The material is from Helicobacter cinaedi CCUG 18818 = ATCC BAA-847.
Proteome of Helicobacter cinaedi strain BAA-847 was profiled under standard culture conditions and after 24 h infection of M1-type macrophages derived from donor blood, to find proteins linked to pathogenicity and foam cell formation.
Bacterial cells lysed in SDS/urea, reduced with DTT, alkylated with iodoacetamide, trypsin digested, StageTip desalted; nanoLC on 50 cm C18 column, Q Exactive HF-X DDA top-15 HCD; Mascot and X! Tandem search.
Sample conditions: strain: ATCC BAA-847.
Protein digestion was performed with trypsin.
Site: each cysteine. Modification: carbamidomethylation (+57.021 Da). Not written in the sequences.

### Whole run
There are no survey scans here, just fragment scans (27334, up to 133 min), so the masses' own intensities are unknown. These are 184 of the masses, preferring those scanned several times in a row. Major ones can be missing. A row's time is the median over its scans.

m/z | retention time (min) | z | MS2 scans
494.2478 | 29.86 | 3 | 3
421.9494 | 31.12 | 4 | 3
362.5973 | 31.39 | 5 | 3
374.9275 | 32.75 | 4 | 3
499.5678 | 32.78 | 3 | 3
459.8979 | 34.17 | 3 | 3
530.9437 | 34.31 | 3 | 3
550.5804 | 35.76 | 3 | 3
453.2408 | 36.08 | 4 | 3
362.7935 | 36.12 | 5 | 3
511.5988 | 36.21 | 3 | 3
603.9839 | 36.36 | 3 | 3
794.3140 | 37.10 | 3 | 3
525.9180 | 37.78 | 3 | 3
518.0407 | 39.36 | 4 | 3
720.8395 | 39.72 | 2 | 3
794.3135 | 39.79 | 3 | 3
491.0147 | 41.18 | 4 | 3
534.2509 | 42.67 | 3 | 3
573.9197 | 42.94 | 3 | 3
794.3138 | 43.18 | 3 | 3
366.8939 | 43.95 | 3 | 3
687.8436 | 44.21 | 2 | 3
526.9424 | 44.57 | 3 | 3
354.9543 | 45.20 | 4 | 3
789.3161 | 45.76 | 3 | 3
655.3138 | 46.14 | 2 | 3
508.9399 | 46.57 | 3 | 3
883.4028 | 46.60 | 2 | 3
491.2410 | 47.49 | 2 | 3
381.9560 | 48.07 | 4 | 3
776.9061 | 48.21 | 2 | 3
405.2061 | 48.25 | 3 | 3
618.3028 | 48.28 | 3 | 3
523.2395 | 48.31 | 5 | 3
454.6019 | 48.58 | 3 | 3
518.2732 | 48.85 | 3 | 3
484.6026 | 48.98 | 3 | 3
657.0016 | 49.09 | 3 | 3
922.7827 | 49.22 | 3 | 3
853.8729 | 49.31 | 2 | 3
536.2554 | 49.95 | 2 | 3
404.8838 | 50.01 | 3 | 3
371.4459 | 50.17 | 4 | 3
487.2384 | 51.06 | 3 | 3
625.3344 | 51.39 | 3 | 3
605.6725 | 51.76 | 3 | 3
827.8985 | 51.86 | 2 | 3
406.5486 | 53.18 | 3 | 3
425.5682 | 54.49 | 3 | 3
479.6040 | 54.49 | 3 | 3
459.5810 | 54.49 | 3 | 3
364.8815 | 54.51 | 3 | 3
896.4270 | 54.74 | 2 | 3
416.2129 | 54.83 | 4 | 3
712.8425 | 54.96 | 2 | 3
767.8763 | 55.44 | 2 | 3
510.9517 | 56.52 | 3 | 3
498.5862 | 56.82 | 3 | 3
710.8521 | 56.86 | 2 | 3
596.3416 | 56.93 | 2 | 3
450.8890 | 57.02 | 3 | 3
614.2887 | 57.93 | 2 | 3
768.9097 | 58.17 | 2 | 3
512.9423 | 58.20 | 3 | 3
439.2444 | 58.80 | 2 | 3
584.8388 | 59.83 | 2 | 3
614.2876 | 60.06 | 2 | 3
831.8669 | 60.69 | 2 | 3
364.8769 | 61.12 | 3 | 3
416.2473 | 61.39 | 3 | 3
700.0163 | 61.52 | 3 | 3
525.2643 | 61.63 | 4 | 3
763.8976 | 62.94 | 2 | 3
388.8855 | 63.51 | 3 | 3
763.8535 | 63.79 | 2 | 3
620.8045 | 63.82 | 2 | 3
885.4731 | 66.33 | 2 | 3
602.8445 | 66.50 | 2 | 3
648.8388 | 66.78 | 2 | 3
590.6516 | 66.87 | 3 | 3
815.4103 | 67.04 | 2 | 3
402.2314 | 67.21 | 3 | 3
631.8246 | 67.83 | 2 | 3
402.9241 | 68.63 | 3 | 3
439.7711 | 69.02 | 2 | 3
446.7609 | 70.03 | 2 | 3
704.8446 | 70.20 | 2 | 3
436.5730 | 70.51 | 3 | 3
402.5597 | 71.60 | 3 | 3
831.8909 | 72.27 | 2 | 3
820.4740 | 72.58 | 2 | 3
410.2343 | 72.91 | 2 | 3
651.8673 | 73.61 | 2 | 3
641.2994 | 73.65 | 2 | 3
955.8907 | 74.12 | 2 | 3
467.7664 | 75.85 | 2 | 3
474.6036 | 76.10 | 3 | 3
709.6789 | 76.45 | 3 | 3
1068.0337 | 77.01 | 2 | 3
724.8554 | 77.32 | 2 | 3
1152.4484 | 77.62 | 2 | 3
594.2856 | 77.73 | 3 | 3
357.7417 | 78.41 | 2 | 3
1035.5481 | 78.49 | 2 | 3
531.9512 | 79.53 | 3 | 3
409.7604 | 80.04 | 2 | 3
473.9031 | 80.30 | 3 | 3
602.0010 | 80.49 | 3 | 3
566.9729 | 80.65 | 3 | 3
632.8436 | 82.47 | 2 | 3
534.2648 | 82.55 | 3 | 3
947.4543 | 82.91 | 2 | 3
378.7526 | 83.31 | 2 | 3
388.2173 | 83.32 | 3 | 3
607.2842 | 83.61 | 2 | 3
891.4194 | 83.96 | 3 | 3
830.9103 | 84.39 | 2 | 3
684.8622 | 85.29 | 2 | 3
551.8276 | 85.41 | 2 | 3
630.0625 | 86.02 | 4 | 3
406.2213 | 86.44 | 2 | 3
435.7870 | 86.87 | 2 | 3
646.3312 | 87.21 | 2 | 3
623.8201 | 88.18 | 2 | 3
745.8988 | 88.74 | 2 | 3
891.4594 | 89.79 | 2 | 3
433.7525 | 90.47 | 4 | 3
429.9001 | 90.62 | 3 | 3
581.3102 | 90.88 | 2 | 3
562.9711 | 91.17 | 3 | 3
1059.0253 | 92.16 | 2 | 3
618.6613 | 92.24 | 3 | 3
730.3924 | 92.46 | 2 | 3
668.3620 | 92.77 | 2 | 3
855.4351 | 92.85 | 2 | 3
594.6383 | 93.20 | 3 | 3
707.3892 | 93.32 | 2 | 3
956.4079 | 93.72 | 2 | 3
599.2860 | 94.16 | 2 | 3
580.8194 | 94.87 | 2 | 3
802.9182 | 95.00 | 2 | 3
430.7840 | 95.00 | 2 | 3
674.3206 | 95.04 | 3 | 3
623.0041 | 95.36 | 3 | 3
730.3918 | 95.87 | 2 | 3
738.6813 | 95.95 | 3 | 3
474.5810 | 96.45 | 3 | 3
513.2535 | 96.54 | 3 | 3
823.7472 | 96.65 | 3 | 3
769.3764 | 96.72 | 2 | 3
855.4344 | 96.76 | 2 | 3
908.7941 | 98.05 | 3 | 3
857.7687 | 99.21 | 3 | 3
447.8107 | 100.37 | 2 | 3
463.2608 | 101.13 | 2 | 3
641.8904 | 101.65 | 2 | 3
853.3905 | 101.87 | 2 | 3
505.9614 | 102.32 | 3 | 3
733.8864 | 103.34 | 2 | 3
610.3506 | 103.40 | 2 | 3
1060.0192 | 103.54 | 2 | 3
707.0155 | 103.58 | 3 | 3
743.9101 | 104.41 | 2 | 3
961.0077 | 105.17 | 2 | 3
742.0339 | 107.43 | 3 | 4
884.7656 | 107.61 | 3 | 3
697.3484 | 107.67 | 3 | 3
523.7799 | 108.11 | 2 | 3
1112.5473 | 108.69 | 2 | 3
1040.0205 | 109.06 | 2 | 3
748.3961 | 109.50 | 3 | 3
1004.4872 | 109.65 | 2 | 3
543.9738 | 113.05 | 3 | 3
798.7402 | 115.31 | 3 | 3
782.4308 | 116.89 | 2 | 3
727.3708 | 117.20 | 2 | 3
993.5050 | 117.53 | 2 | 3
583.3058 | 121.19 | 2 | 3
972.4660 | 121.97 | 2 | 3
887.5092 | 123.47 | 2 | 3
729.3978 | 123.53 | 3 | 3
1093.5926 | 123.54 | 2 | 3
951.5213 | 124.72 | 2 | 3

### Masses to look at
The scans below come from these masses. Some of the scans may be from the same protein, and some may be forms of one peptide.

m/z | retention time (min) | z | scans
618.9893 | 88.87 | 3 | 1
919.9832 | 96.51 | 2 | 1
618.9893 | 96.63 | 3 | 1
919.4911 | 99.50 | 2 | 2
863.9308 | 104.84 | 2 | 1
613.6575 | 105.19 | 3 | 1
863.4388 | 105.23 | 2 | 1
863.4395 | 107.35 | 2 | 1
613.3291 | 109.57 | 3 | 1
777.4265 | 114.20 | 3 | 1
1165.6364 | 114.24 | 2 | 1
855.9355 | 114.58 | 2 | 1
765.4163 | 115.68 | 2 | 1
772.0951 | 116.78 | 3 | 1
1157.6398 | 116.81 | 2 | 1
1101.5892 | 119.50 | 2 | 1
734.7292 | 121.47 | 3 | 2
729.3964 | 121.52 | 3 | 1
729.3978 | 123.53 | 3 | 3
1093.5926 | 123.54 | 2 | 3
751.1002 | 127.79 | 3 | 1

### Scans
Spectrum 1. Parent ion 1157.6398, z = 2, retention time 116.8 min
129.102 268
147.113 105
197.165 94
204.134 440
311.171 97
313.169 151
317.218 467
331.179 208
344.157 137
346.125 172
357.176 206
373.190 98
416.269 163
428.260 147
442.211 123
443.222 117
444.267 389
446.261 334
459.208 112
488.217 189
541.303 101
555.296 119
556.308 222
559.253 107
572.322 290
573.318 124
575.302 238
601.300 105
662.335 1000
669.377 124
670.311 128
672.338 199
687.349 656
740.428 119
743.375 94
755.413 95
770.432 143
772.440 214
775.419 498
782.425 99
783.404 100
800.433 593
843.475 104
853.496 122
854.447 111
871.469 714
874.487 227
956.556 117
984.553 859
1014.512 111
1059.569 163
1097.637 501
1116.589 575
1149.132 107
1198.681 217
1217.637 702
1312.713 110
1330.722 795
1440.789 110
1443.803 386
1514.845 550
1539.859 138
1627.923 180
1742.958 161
ID: KAMLQDIAILTGGQVISEELGK
Match confidence: 99%
Fragment annotation: 129.102 y1-H2O, 147.113 y1, 204.134 y2, 313.169 b3-H2O, 317.218 y3, 331.179 b3, 344.157 int. TGGQ, 346.125 int. SEE, 357.176 int. LQD, 373.190 int. MLQ, 416.269 a4, 444.267 b4, 446.261 y4, 459.208 int. ISEE, 488.217 int. MLQD, 555.296 b5-NH3, 572.322 b5, 575.302 y5, 662.335 y6, 687.349 b6, 770.432 b15++, 772.440 a7, 775.419 y7, 782.425 b7-H2O, 783.404 b7-NH3, 800.433 b7, 843.475 a8, 854.447 b8-NH3, 871.469 b8, 874.487 y8, 956.556 a9, 984.553 b9, 1059.569 y10, 1097.637 b10, 1116.589 y11, 1149.132 precursor-NH3++, 1198.681 b11, 1217.637 y12, 1330.722 y13, 1440.789 b14, 1443.803 y14, 1514.845 y15, 1539.859 b15, 1627.923 y16, 1742.958 y17

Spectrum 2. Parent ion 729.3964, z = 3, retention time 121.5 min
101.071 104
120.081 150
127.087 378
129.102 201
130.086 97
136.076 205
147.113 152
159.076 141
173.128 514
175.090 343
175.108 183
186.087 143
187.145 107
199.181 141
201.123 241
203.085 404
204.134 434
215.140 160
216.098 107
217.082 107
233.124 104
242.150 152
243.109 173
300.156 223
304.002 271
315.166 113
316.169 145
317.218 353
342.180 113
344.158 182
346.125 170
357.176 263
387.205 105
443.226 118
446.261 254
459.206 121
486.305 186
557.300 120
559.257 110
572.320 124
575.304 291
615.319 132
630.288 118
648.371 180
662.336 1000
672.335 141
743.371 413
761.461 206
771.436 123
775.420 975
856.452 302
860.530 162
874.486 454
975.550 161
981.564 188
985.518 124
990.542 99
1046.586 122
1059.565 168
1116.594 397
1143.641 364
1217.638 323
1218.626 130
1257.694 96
Relative to scan 1, the neutral mass is about 128.10 Da lighter. The peaks in common include scan 1's y4, y5, y6, y7, y8, y10, y11 and y12. Moved by the same mass: scan 1's b3 to 203.085 (b2 here), b4 to 316.169 (b3 here), b6 to 559.257 (b5 here), b7 to 672.335 (b6 here), b8 to 743.371 (b7 here).
ID: AMLQDIAILTGGQVISEELGK
Match confidence: 99%
Fragment annotation: 101.071 immonium Q, 129.102 y1-H2O, 130.086 y1-NH3, 147.113 y1, 159.076 int. TG, 175.090 a2, 186.087 int. GQ, 187.145 int. LT-CO, 203.085 b2, 204.134 y2, 215.140 int. LT, 216.098 int. TGG, 217.082 int. SE, 242.150 int. LQ, 243.109 int. GGQ, 300.156 int. DIA, 316.169 b3, 317.218 y3, 342.180 int. GGQV, 344.158 int. TGGQ, 346.125 int. SEE, 357.176 int. LQD, 446.261 y4, 459.206 int. ISEE, 559.257 b5, 575.304 y5, 662.336 y6, 672.335 b6, 743.371 b7, 775.420 y7, 856.452 b8, 874.486 y8, 985.518 y9-NH3, 1059.565 y10, 1116.594 y11, 1217.638 y12
Further peaks fit a co-eluting peptide: SINPADVISGILMK/2 at m/z 729.41, with 201.123 b2, 315.166 b3, 648.371 y6, 761.461 y7, 860.530 y8, 975.550 y9, 1046.586 y10, 1143.641 y11, 1257.694 y12

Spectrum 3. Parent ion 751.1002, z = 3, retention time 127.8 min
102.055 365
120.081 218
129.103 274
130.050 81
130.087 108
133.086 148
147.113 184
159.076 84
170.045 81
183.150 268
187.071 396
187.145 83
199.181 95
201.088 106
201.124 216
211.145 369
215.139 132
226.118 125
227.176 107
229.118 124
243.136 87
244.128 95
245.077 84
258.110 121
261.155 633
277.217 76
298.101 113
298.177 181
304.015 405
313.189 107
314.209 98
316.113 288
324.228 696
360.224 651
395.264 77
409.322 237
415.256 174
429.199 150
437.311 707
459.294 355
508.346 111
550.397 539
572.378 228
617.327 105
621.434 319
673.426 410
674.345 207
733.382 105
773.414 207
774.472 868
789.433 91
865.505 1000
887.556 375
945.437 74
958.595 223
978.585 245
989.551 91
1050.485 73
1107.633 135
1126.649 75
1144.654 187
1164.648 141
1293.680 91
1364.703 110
ID: PLLIIAEDIEGEALTTLVVNK
Match confidence: 99%
Fragment annotation: 102.055 immonium E, 129.103 y1-H2O, 130.087 y1-NH3, 147.113 y1, 159.076 int. EG-CO, 183.150 a2, 187.071 int. EG, 187.145 int. LT-CO, 199.181 int. LL-CO, 201.088 int. AE, 201.124 int. DI-CO, 211.145 b2, 215.139 int. LT, 227.176 int. LL, 229.118 int. DI, 243.136 int. IE, 244.128 y2-NH3, 245.077 int. ED, 258.110 int. GEA, 261.155 y2, 298.101 int. AED-H2O, 313.189 int. VVN, 314.209 int. TLV, 316.113 int. AED, 324.228 b3, 360.224 y3, 415.256 int. TTLV, 429.199 int. IAED, 437.311 b4, 459.294 y4, 550.397 b5, 572.378 y5, 621.434 b6, 673.426 y6, 774.472 y7, 865.505 b8, 887.556 y8, 958.595 y9, 978.585 b9, 1107.633 b10, 1126.649 y11-H2O, 1144.654 y11, 1164.648 b11, 1293.680 b12

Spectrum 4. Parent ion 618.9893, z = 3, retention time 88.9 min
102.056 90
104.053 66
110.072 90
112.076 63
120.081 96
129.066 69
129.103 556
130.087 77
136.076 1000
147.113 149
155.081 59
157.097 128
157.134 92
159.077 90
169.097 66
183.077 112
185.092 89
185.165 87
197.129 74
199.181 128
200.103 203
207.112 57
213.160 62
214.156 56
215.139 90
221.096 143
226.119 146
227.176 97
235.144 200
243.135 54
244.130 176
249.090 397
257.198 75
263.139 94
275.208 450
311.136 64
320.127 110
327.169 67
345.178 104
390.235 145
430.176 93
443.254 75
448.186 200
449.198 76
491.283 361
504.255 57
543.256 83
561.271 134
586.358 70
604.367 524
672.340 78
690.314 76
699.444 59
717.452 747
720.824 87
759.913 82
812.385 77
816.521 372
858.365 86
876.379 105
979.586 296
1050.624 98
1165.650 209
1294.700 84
ID: M[+15.9949]TAQLEN[+0.9840]AYVLLTDKK
Match confidence: 99%
Fragment annotation: 102.056 immonium E, 104.053 immonium M, 129.103 y1-H2O, 130.087 y1-NH3, 136.076 immonium Y, 147.113 y1, 185.092 b2-CH4SO, 185.165 int. VL-CO, 197.129 int. LT-H2O, 199.181 int. LL-CO, 200.103 int. AQ, 213.160 int. VL, 215.139 int. LT, 221.096 a2, 227.176 int. LL, 235.144 int. YV-CO, 243.135 int. LE, 244.130 int. DK, 249.090 b2, 257.198 y2-H2O, 263.139 int. YV, 275.208 y2, 320.127 b3, 327.169 int. TDK-H2O, 345.178 int. TDK, 390.235 y3, 430.176 b4-H2O, 443.254 int. LLTD, 448.186 b4, 491.283 y4, 543.256 b5-H2O, 561.271 b5, 586.358 y5-H2O, 604.367 y5, 690.314 b6, 699.444 y6-H2O, 717.452 y6, 759.913 y13-NH3++, 812.385 b8-CH4SO, 816.521 y7, 858.365 b8-H2O, 876.379 b8, 979.586 y8, 1050.624 y9, 1165.650 y10, 1294.700 y11

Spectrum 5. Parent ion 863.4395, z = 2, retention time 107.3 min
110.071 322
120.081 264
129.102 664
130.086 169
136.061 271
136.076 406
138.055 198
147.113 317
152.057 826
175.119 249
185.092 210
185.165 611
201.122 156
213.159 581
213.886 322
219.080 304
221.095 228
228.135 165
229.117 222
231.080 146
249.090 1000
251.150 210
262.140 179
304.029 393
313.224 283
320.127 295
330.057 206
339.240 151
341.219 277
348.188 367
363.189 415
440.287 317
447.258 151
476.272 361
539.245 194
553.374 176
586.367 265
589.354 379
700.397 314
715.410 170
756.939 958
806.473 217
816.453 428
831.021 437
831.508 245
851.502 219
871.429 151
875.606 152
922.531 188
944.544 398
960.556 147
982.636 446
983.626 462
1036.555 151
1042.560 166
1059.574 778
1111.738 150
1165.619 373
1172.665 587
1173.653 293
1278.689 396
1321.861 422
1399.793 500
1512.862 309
Against scan 4, this peptide measures about 129.08 Da lighter. Recurring here: scan 4's b2, b3 and y1. Moved by the same mass: scan 4's y10 to 1036.555 (y9 here), y11 to 1165.619 (y10 here).
ID: M[+15.9949]TAQLENAYVLLTDK
Match confidence: 99%
Fragment annotation: 129.102 y1-H2O, 130.086 y1-NH3, 136.076 immonium Y, 147.113 y1, 185.092 b2-CH4SO, 221.095 a2, 231.080 b2-H2O, 249.090 b2, 262.140 y2, 320.127 b3, 363.189 y3, 447.258 int. AYVL, 476.272 y4, 589.354 y5, 851.502 y7, 922.531 y8, 1036.555 y9, 1165.619 y10, 1278.689 y11

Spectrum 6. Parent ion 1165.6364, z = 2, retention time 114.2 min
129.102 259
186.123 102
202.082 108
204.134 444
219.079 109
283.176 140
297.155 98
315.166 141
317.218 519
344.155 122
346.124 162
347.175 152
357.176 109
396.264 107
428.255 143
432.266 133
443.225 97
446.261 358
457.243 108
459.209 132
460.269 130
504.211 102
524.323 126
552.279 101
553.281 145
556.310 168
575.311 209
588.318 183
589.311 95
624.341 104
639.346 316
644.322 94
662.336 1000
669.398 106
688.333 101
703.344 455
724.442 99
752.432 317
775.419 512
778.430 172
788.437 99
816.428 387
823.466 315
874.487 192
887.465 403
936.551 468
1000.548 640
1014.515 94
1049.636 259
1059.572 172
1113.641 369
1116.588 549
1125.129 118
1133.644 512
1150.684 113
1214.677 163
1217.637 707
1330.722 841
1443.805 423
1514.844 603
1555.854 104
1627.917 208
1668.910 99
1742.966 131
Relative to scan 1, the neutral mass is about 15.99 Da heavier. Shared peaks include that scan's y10, y11, y12, y13, y14, y15, y16 and y17. Shifted by that mass: that scan's b3 to 347.175, b5 to 588.318, b6 to 703.344, b7 to 816.428, b8 to 887.465.
ID: KAM[+15.9949]LQDIAILTGGQVISEELGK
Match confidence: 99%
Fragment annotation: 129.102 y1-H2O, 186.123 y2-H2O, 204.134 y2, 219.079 int. AM[+15.9949], 283.176 b3-CH4SO, 317.218 y3, 344.155 int. TGGQ, 346.124 int. SEE, 347.175 b3, 357.176 int. LQD, 396.264 b4-CH4SO, 446.261 y4, 459.209 int. ISEE, 504.211 int. M[+15.9949]LQD, 588.318 b5, 639.346 b6-CH4SO, 644.322 y6-H2O, 662.336 y6, 703.344 b6, 752.432 b7-CH4SO, 775.419 y7, 778.430 b15++, 788.437 a7, 816.428 b7, 823.466 b8-CH4SO, 874.487 y8, 887.465 b8, 936.551 b9-CH4SO, 1000.548 b9, 1049.636 b10-CH4SO, 1059.572 y10, 1113.641 b10, 1116.588 y11, 1150.684 b11-CH4SO, 1214.677 b11, 1217.637 y12, 1330.722 y13, 1443.805 y14, 1514.844 y15, 1555.854 b15, 1627.917 y16, 1742.966 y17

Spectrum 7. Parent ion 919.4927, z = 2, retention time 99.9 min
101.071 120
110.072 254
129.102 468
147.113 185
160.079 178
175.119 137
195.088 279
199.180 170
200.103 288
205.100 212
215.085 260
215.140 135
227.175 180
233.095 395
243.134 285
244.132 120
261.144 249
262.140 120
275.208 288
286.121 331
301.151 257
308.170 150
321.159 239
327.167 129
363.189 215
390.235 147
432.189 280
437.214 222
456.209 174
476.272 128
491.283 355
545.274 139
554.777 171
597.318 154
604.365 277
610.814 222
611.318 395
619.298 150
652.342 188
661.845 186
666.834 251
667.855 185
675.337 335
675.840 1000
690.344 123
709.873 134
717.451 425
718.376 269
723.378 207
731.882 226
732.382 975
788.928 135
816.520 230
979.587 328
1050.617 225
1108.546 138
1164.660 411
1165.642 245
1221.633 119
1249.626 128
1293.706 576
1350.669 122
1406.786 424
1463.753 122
Against scan 4, the neutral mass is about 16.98 Da lighter. The peaks in common include that scan's y2, y3, y4, y5, y6, y7, y8 and y9.
ID: MTAQLENAYVLLTDKK
Match confidence: 99%
Fragment annotation: 101.071 immonium Q, 129.102 y1-H2O, 147.113 y1, 205.100 a2, 215.085 b2-H2O, 233.095 b2, 275.208 y2, 286.121 b3-H2O, 301.151 int. TAQ, 390.235 y3, 432.189 b4, 491.283 y4, 545.274 b5, 604.365 y5, 717.451 y6, 816.520 y7, 979.587 y8, 1050.617 y9, 1164.660 y10, 1293.706 y11, 1406.786 y12

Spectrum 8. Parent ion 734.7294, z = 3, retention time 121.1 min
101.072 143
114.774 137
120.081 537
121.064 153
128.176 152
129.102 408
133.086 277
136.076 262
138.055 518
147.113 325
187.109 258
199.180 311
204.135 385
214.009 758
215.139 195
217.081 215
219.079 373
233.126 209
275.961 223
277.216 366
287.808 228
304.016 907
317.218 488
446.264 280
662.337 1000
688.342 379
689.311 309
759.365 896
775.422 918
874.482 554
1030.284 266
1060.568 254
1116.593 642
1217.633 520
Compared with scan 2, the neutral mass is about 16.00 Da heavier. The peaks in common include that scan's y2, y3, y4, y6, y7, y8, y11 and y12. Shifted by that mass: scan 2's b2 to 219.079, b6 to 688.342, b7 to 759.365.
ID: AM[+15.9949]LQDIAILTGGQVISEELGK
Match confidence: 99%
Fragment annotation: 101.072 immonium Q, 129.102 y1-H2O, 147.113 y1, 187.109 y2-NH3, 204.135 y2, 215.139 int. LT, 217.081 int. SE, 219.079 b2, 317.218 y3, 446.264 y4, 662.337 y6, 688.342 b6, 759.365 b7, 775.422 y7, 874.482 y8, 1116.593 y11, 1217.633 y12

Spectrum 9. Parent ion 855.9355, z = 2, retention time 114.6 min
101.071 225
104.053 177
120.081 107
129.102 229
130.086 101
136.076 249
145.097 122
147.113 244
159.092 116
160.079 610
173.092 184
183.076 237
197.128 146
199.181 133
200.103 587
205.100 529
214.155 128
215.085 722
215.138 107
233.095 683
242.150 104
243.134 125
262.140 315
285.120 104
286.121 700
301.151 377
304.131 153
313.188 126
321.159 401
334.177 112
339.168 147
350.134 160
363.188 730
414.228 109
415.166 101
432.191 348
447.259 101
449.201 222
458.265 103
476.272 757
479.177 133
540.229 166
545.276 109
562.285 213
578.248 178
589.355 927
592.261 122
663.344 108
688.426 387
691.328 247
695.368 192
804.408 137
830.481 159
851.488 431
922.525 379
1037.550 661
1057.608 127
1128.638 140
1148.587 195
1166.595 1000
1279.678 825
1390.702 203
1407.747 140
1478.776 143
Against scan 5, this peptide measures about 15.01 Da lighter. The peaks in common include scan 5's y1, y2, y3, y4, y5, y7 and y8.
ID: MTAQLEN[+0.9840]AYVLLTDK
Match confidence: 99%
Fragment annotation: 101.071 immonium Q, 104.053 immonium M, 129.102 y1-H2O, 130.086 y1-NH3, 136.076 immonium Y, 145.097 int. TA-CO, 147.113 y1, 173.092 int. TA, 197.128 int. LT-H2O, 200.103 int. AQ, 205.100 a2, 214.155 int. QL-CO, 215.085 b2-H2O, 215.138 int. LT, 233.095 b2, 242.150 int. QL, 243.134 int. LE, 262.140 y2, 286.121 b3-H2O, 301.151 int. TAQ, 304.131 b3, 313.188 int. AQL, 334.177 int. AYV, 350.134 int. N[+0.9840]AY, 363.188 y3, 415.166 b4-NH3, 432.191 b4, 447.259 int. AYVL, 449.201 int. N[+0.9840]AYV, 458.265 y4-H2O, 476.272 y4, 479.177 int. EN[+0.9840]AY, 545.276 b5, 589.355 y5, 688.426 y6, 695.368 y12-H2O++, 851.488 y7, 922.525 y8, 1037.550 y9, 1148.587 y10-H2O, 1166.595 y10, 1279.678 y11, 1390.702 y12-NH3, 1407.747 y12, 1478.776 y13

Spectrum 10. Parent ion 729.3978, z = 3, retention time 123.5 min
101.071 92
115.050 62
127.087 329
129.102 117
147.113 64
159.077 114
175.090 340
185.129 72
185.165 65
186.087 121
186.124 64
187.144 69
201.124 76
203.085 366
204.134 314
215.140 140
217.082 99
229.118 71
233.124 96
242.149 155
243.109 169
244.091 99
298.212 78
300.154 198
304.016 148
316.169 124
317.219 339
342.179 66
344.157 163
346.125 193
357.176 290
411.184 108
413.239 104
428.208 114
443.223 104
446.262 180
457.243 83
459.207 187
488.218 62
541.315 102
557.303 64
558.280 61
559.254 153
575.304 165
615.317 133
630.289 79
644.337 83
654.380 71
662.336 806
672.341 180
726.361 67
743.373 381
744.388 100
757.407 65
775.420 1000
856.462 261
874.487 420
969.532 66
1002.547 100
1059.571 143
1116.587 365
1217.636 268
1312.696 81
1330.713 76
Same precursor as scan 2, but 2 min later. The peaks in common include that scan's y4, y5, y6, y7, y8, y10, y11 and y12.
ID: AMLQDIAILTGGQVISEELGK
Match confidence: 99%
Fragment annotation: 101.071 immonium Q, 115.050 int. GG, 129.102 y1-H2O, 147.113 y1, 159.077 int. TG, 175.090 a2, 185.129 int. IA, 186.087 int. GQ, 186.124 y2-H2O, 187.144 int. LT-CO, 201.124 int. IS, 203.085 b2, 204.134 y2, 215.140 int. LT, 217.082 int. SE, 229.118 int. DI, 242.149 int. LQ, 243.109 int. GGQ, 244.091 int. QD, 298.212 int. IAI, 300.154 int. DIA, 316.169 b3, 317.219 y3, 342.179 int. GGQV, 344.157 int. TGGQ, 346.125 int. SEE, 357.176 int. LQD, 413.239 int. DIAI, 446.262 y4, 459.207 int. ISEE, 488.218 int. MLQD, 558.280 y5-NH3, 559.254 b5, 575.304 y5, 662.336 y6, 672.341 b6, 743.373 b7, 757.407 y7-H2O, 775.420 y7, 856.462 b8, 874.487 y8, 1002.547 y9, 1059.571 y10, 1116.587 y11, 1217.636 y12, 1312.696 b13, 1330.713 y13

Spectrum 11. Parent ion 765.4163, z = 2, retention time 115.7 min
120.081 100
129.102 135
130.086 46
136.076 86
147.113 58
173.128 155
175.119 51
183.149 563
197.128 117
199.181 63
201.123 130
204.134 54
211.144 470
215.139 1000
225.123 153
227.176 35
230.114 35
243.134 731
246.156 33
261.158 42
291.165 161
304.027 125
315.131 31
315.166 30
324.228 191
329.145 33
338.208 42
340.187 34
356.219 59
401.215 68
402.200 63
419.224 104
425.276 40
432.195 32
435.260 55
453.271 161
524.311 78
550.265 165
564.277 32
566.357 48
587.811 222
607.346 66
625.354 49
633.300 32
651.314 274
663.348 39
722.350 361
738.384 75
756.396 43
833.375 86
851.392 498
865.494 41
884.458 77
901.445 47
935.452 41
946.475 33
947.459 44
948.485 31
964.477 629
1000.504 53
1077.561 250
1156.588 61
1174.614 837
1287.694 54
ID: EILPLLEATMQSGK
Match confidence: 99%
Fragment annotation: 129.102 y1-H2O, 130.086 y1-NH3, 147.113 y1, 183.149 int. LP-CO, 199.181 int. IL-CO, 204.134 y2, 211.144 int. LP, 215.139 a2, 225.123 b2-H2O, 227.176 int. IL, 243.134 b2, 291.165 y3, 324.228 int. ILP, 338.208 b3-H2O, 356.219 b3, 401.215 y4-H2O, 402.200 y4-NH3, 419.224 y4, 425.276 a4, 435.260 b4-H2O, 453.271 b4, 524.311 int. PLLEA, 550.265 y5, 566.357 b5, 587.811 y11++, 625.354 int. PLLEAT, 633.300 y6-H2O, 651.314 y6, 722.350 y7, 833.375 y8-H2O, 851.392 y8, 946.475 y9-H2O, 947.459 y9-NH3, 964.477 y9, 1077.561 y10, 1174.614 y11, 1287.694 y12

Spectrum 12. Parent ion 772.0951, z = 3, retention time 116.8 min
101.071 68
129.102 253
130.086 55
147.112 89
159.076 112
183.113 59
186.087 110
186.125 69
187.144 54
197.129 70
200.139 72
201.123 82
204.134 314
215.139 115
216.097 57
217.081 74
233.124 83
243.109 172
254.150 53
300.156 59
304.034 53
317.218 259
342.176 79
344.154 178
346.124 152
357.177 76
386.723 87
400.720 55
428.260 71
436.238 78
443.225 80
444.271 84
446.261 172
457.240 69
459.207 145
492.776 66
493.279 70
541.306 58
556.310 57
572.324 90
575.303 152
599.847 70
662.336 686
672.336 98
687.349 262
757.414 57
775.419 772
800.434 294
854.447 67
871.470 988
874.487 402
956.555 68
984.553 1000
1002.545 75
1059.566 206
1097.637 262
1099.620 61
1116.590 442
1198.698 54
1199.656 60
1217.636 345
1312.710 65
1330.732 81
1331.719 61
Same neutral mass as scan 1, in a different charge state and at about the same time. Shared peaks include scan 1's y5, y6, y7, y8, y10, y11, y12 and y13.
ID: KAMLQDIAILTGGQVISEELGK
Match confidence: 99%
Fragment annotation: 101.071 immonium Q, 129.102 y1-H2O, 130.086 y1-NH3, 147.112 y1, 159.076 int. TG, 183.113 b2-NH3, 186.087 int. GQ, 186.125 y2-H2O, 187.144 int. LT-CO, 197.129 int. LT-H2O, 200.139 b2, 201.123 int. IS, 204.134 y2, 215.139 int. LT, 216.097 int. TGG, 217.081 int. SE, 243.109 int. GGQ, 300.156 int. DIA, 317.218 y3, 342.176 int. GGQV, 344.154 int. TGGQ, 346.124 int. SEE, 357.177 int. LQD, 400.720 b7++, 436.238 b8++, 446.261 y4, 459.207 int. ISEE, 492.776 b9++, 493.279 b9++ iso1, 572.324 b5, 575.303 y5, 599.847 b11++, 662.336 y6, 687.349 b6, 757.414 y7-H2O, 775.419 y7, 800.434 b7, 854.447 b8-NH3, 871.470 b8, 874.487 y8, 956.555 a9, 984.553 b9, 1002.545 y9, 1059.566 y10, 1097.637 b10, 1116.590 y11, 1217.636 y12, 1330.732 y13

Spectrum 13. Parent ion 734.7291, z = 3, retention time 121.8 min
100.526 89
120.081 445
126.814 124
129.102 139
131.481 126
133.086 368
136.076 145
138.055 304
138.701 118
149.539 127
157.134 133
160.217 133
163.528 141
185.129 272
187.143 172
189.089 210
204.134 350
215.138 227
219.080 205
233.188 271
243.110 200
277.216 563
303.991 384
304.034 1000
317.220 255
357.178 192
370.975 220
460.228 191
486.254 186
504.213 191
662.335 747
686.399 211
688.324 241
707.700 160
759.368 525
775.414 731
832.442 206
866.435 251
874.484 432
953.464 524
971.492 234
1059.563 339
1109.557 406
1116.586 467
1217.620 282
Same precursor as scan 8. Shared peaks include that scan's b7, y2, y3, y6, y7, y8, y11 and y12.
ID: AM[+15.9949]LQDIAILTGGQVISEELGK
Match confidence: 99%
Fragment annotation: 129.102 y1-H2O, 204.134 y2, 219.080 b2, 243.110 int. GGQ, 317.220 y3, 357.178 int. LQD, 460.228 b4, 504.213 int. M[+15.9949]LQD, 662.335 y6, 688.324 b6, 759.368 b7, 775.414 y7, 874.484 y8, 1059.563 y10, 1116.586 y11, 1217.620 y12

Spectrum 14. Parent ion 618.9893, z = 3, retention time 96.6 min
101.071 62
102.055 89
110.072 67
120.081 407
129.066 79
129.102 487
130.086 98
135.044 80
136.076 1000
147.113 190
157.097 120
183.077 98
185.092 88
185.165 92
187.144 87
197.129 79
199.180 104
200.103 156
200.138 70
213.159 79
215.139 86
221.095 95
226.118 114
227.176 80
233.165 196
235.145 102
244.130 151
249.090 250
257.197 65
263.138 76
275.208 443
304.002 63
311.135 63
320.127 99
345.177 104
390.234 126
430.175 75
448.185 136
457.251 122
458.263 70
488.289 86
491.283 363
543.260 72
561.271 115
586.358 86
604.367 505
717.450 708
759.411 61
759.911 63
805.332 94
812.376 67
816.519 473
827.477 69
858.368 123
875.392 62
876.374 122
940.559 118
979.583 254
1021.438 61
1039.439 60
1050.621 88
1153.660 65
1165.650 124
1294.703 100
Same precursor as scan 4, but 8 min later. Recurring here: that scan's y4, y5, y6, y7, y8, y9, y10 and y11.
ID: M[+15.9949]TAQLEN[+0.9840]AYVLLTDKK
Match confidence: 99%
Fragment annotation: 101.071 immonium Q, 102.055 immonium E, 129.102 y1-H2O, 130.086 y1-NH3, 136.076 immonium Y, 147.113 y1, 185.092 b2-CH4SO, 185.165 int. VL-CO, 187.144 int. LT-CO, 197.129 int. LT-H2O, 199.180 int. LL-CO, 200.103 int. AQ, 213.159 int. VL, 215.139 int. LT, 221.095 a2, 227.176 int. LL, 235.145 int. YV-CO, 244.130 int. DK, 249.090 b2, 257.197 y2-H2O, 263.138 int. YV, 275.208 y2, 320.127 b3, 345.177 int. TDK, 390.234 y3, 430.175 b4-H2O, 448.185 b4, 458.263 int. LTDK, 491.283 y4, 543.260 b5-H2O, 561.271 b5, 586.358 y5-H2O, 604.367 y5, 717.450 y6, 759.411 y13-H2O++, 759.911 y13-NH3++, 805.332 b7, 812.376 b8-CH4SO, 816.519 y7, 858.368 b8-H2O, 876.374 b8, 979.583 y8, 1021.438 b9-H2O, 1039.439 b9, 1050.621 y9, 1165.650 y10, 1294.703 y11

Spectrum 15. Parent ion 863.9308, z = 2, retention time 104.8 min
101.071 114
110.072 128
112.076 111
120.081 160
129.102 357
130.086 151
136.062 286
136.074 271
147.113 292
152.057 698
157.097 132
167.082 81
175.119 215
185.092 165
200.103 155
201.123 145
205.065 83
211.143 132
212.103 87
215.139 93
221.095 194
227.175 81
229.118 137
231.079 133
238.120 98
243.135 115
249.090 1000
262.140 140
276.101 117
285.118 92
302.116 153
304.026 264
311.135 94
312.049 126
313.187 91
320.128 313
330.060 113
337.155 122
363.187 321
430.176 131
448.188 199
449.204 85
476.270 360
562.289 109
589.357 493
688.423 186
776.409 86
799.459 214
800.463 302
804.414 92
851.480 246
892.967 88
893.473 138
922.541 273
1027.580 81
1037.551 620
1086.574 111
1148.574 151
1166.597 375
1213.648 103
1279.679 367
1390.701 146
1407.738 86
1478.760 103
Relative to scan 5, this peptide measures about 0.98 Da heavier. Recurring here: scan 5's b2, b3, y1, y2, y3, y4 and y5. Moved by the same mass: scan 5's y9 to 1037.551, y10 to 1166.597, y11 to 1279.679.
ID: M[+15.9949]TAQLEN[+0.9840]AYVLLTDK
Match confidence: 98%
Fragment annotation: 101.071 immonium Q, 129.102 y1-H2O, 130.086 y1-NH3, 136.074 immonium Y, 147.113 y1, 185.092 b2-CH4SO, 200.103 int. AQ, 215.139 int. LT, 221.095 a2, 227.175 int. LL, 231.079 b2-H2O, 243.135 int. LE, 249.090 b2, 262.140 y2, 302.116 b3-H2O, 313.187 int. AQL, 320.128 b3, 363.187 y3, 430.176 b4-H2O, 448.188 b4, 449.204 int. N[+0.9840]AYV, 476.270 y4, 589.357 y5, 688.423 y6, 851.480 y7, 1037.551 y9, 1148.574 y10-H2O, 1166.597 y10, 1279.679 y11, 1390.701 y12-NH3, 1407.738 y12

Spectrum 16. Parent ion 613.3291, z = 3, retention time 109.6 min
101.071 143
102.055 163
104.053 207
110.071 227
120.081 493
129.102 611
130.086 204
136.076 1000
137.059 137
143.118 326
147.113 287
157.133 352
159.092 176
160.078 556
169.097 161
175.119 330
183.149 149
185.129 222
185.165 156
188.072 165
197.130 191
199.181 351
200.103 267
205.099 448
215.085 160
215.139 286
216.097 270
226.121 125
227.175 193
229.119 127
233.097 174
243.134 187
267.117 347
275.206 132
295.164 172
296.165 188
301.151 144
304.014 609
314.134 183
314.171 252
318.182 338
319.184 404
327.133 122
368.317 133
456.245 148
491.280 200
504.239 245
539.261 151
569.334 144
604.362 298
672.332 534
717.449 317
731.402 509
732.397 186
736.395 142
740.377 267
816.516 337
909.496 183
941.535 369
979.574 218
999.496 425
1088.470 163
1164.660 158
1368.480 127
The same neutral mass as scan 7, at another charge, but 10 min later. The peaks in common include that scan's y1, y2, y4, y5, y6, y7, y8 and y10.
ID: MTAQLENAYVLLTDKK
Match confidence: 99%
Fragment annotation: 101.071 immonium Q, 102.055 immonium E, 104.053 immonium M, 129.102 y1-H2O, 130.086 y1-NH3, 136.076 immonium Y, 147.113 y1, 205.099 a2, 215.085 b2-H2O, 233.097 b2, 275.206 y2, 301.151 int. TAQ, 491.280 y4, 604.362 y5, 717.449 y6, 816.516 y7, 979.574 y8, 1164.660 y10

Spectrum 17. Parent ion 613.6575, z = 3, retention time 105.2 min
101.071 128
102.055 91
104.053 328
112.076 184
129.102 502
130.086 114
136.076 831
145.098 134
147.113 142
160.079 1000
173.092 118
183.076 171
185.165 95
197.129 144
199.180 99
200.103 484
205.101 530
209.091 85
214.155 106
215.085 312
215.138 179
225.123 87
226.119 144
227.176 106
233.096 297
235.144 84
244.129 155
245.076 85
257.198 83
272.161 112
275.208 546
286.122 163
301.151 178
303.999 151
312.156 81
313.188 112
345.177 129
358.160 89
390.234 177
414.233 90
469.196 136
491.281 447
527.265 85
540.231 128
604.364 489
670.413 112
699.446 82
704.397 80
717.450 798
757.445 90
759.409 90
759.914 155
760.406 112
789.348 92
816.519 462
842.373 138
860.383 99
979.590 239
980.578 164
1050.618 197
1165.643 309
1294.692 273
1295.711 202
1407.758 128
Compared with scan 7, this peptide measures about 0.98 Da heavier. Shared peaks include that scan's y2, y3, y4, y5, y6, y7, y8 and y9. Moved by the same mass: that scan's y10 to 1165.643, y11 to 1294.692, y12 to 1407.758.
ID: MTAQLEN[+0.9840]AYVLLTDKK
Match confidence: 99%
Fragment annotation: 101.071 immonium Q, 102.055 immonium E, 104.053 immonium M, 129.102 y1-H2O, 130.086 y1-NH3, 136.076 immonium Y, 145.098 int. TA-CO, 147.113 y1, 173.092 int. TA, 197.129 int. LT-H2O, 199.180 int. LL-CO, 200.103 int. AQ, 205.101 a2, 215.085 b2-H2O, 215.138 int. LT, 227.176 int. LL, 233.096 b2, 244.129 int. DK, 245.076 int. EN[+0.9840], 257.198 y2-H2O, 275.208 y2, 286.122 b3-H2O, 301.151 int. TAQ, 313.188 int. AQL, 345.177 int. TDK, 358.160 int. LEN[+0.9840], 390.234 y3, 414.233 int. TAQL, 491.281 y4, 527.265 b5-H2O, 604.364 y5, 699.446 y6-H2O, 704.397 y12++, 717.450 y6, 759.409 y13-H2O++, 759.914 y13-NH3++, 789.348 b7, 816.519 y7, 842.373 b8-H2O, 860.383 b8, 979.590 y8, 1050.618 y9, 1165.643 y10, 1294.692 y11, 1407.758 y12

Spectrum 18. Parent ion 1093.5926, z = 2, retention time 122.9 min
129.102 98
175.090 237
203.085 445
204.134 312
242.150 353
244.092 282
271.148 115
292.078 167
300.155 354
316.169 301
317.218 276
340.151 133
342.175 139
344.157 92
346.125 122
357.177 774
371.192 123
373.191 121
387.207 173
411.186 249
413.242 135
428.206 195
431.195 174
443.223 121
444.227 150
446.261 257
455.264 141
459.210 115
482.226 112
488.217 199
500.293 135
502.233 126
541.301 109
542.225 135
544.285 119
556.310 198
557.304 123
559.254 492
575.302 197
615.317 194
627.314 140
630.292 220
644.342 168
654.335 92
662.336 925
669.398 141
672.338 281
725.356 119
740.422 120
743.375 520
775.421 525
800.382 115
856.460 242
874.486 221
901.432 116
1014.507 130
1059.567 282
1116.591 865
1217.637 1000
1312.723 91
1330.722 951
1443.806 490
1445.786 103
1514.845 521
The same neutral mass as scan 10, in a different charge state. Recurring here: that scan's y5, y6, y7, y8, y10, y11, y12 and y13.
ID: AMLQDIAILTGGQVISEELGK
Match confidence: 99%
Fragment annotation: 129.102 y1-H2O, 175.090 a2, 203.085 b2, 204.134 y2, 242.150 int. LQ, 244.092 int. QD, 300.155 int. DIA, 316.169 b3, 317.218 y3, 342.175 int. GGQV, 344.157 int. TGGQ, 346.125 int. SEE, 357.177 int. LQD, 373.191 int. MLQ, 413.242 int. DIAI, 444.227 b4, 446.261 y4, 459.210 int. ISEE, 488.217 int. MLQD, 542.225 b5-NH3, 559.254 b5, 575.302 y5, 644.342 a6, 654.335 b6-H2O, 662.336 y6, 672.338 b6, 743.375 b7, 775.421 y7, 856.460 b8, 874.486 y8, 1059.567 y10, 1116.591 y11, 1217.637 y12, 1330.722 y13, 1443.806 y14, 1514.845 y15

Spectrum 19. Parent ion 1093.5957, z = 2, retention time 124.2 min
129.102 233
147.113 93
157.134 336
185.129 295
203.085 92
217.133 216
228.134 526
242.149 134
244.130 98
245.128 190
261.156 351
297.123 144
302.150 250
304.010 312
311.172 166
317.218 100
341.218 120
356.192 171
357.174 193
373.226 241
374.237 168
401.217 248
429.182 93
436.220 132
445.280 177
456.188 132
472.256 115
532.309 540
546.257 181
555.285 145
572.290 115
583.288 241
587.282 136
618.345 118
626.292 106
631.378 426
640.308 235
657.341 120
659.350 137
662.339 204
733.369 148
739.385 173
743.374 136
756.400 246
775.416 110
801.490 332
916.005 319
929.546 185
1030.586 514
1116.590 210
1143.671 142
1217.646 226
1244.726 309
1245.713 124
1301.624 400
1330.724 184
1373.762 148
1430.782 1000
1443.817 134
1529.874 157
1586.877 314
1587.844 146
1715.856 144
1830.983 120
The same neutral mass as scan 10, in a different charge state. The peaks in common include scan 10's b7, y1, y3, y6, y7, y11, y12 and y13.
ID: AMLQDIAILTGGQVISEELGK
Match confidence: 90%
Fragment annotation: 129.102 y1-H2O, 147.113 y1, 203.085 b2, 317.218 y3, 662.339 y6, 743.374 b7, 775.416 y7, 1116.590 y11, 1217.646 y12, 1330.724 y13, 1443.817 y14

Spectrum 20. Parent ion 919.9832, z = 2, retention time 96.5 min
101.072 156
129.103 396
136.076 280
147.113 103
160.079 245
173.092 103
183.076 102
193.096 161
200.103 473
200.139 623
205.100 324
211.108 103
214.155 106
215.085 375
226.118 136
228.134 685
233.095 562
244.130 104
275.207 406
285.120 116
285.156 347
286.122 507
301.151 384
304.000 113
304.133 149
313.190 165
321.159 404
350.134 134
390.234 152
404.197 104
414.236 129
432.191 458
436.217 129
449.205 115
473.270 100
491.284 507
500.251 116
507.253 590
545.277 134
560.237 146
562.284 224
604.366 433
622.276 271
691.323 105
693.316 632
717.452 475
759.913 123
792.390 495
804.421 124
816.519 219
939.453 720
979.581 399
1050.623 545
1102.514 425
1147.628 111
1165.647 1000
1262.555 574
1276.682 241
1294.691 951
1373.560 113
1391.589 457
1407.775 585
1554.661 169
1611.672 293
Same neutral mass as scan 17, at another charge, but 9 min earlier. Recurring here: scan 17's y5, y6, y7, y8, y9, y10, y11 and y12.
ID: MTAQLEN[+0.9840]AYVLLTDKK
Match confidence: 99%
Fragment annotation: 101.072 immonium Q, 129.103 y1-H2O, 136.076 immonium Y, 147.113 y1, 173.092 int. TA, 200.103 int. AQ, 205.100 a2, 215.085 b2-H2O, 233.095 b2, 244.130 int. DK, 275.207 y2, 286.122 b3-H2O, 301.151 int. TAQ, 304.133 b3, 313.190 int. AQL, 350.134 int. N[+0.9840]AY, 390.234 y3, 404.197 a4, 414.236 int. TAQL, 432.191 b4, 449.205 int. N[+0.9840]AYV, 473.270 y4-H2O, 491.284 y4, 545.277 b5, 604.366 y5, 717.452 y6, 759.913 y13-NH3++, 816.519 y7, 979.581 y8, 1050.623 y9, 1147.628 y10-H2O, 1165.647 y10, 1276.682 y11-H2O, 1294.691 y11, 1407.775 y12

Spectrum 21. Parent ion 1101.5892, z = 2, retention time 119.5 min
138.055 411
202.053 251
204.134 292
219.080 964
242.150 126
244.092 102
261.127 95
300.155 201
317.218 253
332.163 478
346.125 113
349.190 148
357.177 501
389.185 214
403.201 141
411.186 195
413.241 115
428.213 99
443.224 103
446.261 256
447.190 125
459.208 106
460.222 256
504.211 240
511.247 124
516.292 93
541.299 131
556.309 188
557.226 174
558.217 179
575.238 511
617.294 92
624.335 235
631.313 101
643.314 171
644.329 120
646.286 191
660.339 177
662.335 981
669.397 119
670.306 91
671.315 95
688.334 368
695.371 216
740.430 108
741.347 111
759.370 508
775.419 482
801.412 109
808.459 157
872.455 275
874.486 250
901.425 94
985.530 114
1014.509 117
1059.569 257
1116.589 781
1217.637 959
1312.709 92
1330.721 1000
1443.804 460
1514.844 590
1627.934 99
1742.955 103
Same neutral mass as scan 13, in a different charge state, but 2 min earlier. The peaks in common include that scan's y2, y3, y6, y7, y8, y10, y11 and y12.
ID: AM[+15.9949]LQDIAILTGGQVISEELGK
Match confidence: 99%
Fragment annotation: 204.134 y2, 219.080 b2, 242.150 int. LQ, 244.092 int. QD, 261.127 int. M[+15.9949]L, 300.155 int. DIA, 317.218 y3, 332.163 b3, 346.125 int. SEE, 357.177 int. LQD, 389.185 int. M[+15.9949]LQ, 413.241 int. DIAI, 428.213 int. QDIA, 446.261 y4, 459.208 int. ISEE, 460.222 b4, 504.211 int. M[+15.9949]LQD, 558.217 b5-NH3, 624.335 b6-CH4SO, 644.329 y6-H2O, 660.339 a6, 662.335 y6, 688.334 b6, 695.371 b7-CH4SO, 759.370 b7, 775.419 y7, 808.459 b8-CH4SO, 872.455 b8, 874.486 y8, 985.530 b9, 1059.569 y10, 1116.589 y11, 1217.637 y12, 1312.709 y13-H2O, 1330.721 y13, 1443.804 y14, 1514.844 y15, 1627.934 y16, 1742.955 y17

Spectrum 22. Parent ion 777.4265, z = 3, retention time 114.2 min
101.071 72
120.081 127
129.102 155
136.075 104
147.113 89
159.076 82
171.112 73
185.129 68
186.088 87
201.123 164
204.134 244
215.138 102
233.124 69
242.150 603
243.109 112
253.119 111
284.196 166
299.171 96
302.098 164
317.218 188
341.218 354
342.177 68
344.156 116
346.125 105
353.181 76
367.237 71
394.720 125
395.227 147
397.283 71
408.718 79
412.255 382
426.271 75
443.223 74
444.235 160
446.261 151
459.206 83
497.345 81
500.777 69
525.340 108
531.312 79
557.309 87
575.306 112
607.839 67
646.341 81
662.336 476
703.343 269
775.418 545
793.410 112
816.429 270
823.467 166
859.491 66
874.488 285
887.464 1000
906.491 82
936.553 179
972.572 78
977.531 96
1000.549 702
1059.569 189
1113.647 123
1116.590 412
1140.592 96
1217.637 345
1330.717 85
The same neutral mass as scan 6, at another charge and at about the same time. Recurring here: that scan's y4, y6, y7, y8, y10, y11, y12 and y13.
ID: KAM[+15.9949]LQDIAILTGGQVISEELGK
Match confidence: 99%
Fragment annotation: 101.071 immonium Q, 129.102 y1-H2O, 147.113 y1, 159.076 int. TG, 171.112 int. LG, 185.129 int. IA, 186.088 int. GQ, 201.123 int. IS, 204.134 y2, 215.138 int. LT, 242.150 int. LQ, 243.109 int. GGQ, 317.218 y3, 341.218 int. QVI, 342.177 int. GGQV, 344.156 int. TGGQ, 346.125 int. SEE, 408.718 b7++, 444.235 b8++, 446.261 y4, 459.206 int. ISEE, 500.777 b9++, 575.306 y5, 607.839 b11++, 662.336 y6, 703.343 b6, 775.418 y7, 816.429 b7, 823.467 b8-CH4SO, 874.488 y8, 887.464 b8, 936.553 b9-CH4SO, 1000.549 b9, 1059.569 y10, 1116.590 y11, 1217.637 y12, 1330.717 y13

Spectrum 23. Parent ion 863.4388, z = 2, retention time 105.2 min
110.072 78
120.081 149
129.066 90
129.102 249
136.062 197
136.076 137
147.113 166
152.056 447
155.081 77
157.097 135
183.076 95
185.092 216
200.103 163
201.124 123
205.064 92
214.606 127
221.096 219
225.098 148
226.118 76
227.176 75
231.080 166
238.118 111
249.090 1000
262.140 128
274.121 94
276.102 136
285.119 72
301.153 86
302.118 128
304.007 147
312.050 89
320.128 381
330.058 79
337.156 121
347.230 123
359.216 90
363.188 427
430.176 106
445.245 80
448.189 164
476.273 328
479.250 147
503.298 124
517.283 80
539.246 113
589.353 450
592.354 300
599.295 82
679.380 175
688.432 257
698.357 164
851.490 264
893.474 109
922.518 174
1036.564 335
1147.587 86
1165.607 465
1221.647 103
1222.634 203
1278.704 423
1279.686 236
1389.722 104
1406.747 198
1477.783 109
Same precursor as scan 5, but 2 min earlier. Recurring here: that scan's y3, y4, y5, y7, y8, y9, y10 and y11.
ID: M[+15.9949]TAQLENAYVLLTDK
Match confidence: 99%
Fragment annotation: 129.102 y1-H2O, 136.076 immonium Y, 147.113 y1, 185.092 b2-CH4SO, 200.103 int. AQ, 221.096 a2, 227.176 int. LL, 231.080 b2-H2O, 249.090 b2, 262.140 y2, 301.153 int. TAQ, 302.118 b3-H2O, 320.128 b3, 363.188 y3, 430.176 b4-H2O, 448.189 b4, 476.273 y4, 589.353 y5, 688.432 y6, 851.490 y7, 922.518 y8, 1036.564 y9, 1147.587 y10-H2O, 1165.607 y10, 1278.704 y11, 1389.722 y12-NH3, 1406.747 y12, 1477.783 y13

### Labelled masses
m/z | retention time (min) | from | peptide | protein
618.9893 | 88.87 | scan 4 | M[+15.9949]TAQLEN[+0.9840]AYVLLTDKK | groEL
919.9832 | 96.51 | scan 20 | MTAQLEN[+0.9840]AYVLLTDKK | groEL
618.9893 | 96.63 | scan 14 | M[+15.9949]TAQLEN[+0.9840]AYVLLTDKK | groEL
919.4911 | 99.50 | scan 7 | MTAQLENAYVLLTDKK | groEL
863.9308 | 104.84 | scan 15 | M[+15.9949]TAQLEN[+0.9840]AYVLLTDK | groEL
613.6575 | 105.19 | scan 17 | MTAQLEN[+0.9840]AYVLLTDKK | groEL
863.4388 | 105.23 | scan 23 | M[+15.9949]TAQLENAYVLLTDK | groEL
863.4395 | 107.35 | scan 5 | M[+15.9949]TAQLENAYVLLTDK | groEL
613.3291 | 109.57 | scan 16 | MTAQLENAYVLLTDKK | groEL
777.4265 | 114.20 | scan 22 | KAM[+15.9949]LQDIAILTGGQVISEELGK | groEL
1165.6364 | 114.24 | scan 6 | KAM[+15.9949]LQDIAILTGGQVISEELGK | groEL
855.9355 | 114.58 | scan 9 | MTAQLEN[+0.9840]AYVLLTDK | groEL
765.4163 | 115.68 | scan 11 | EILPLLEATMQSGK | groEL
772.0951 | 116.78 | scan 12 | KAMLQDIAILTGGQVISEELGK | groEL
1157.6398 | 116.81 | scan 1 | KAMLQDIAILTGGQVISEELGK | groEL
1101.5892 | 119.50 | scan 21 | AM[+15.9949]LQDIAILTGGQVISEELGK | groEL
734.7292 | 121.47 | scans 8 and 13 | AM[+15.9949]LQDIAILTGGQVISEELGK | groEL
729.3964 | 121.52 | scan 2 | AMLQDIAILTGGQVISEELGK | groEL
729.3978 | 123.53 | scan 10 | AMLQDIAILTGGQVISEELGK | groEL
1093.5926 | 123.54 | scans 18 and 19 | AMLQDIAILTGGQVISEELGK | groEL
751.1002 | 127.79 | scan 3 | PLLIIAEDIEGEALTTLVVNK | groEL

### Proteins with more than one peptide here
- Scans 1, 2, 3, 4, 5, 6, 7, 8, 9, 10, 11, 12, 13, 14, 15, 16, 17, 18, 19, 20, 21, 22 and 23: 6 peptides of Chaperonin GroEL (groEL, A0AAI8QI73). These scans cover residues 210-225, 231-265 and 285-306 of its 547 residues.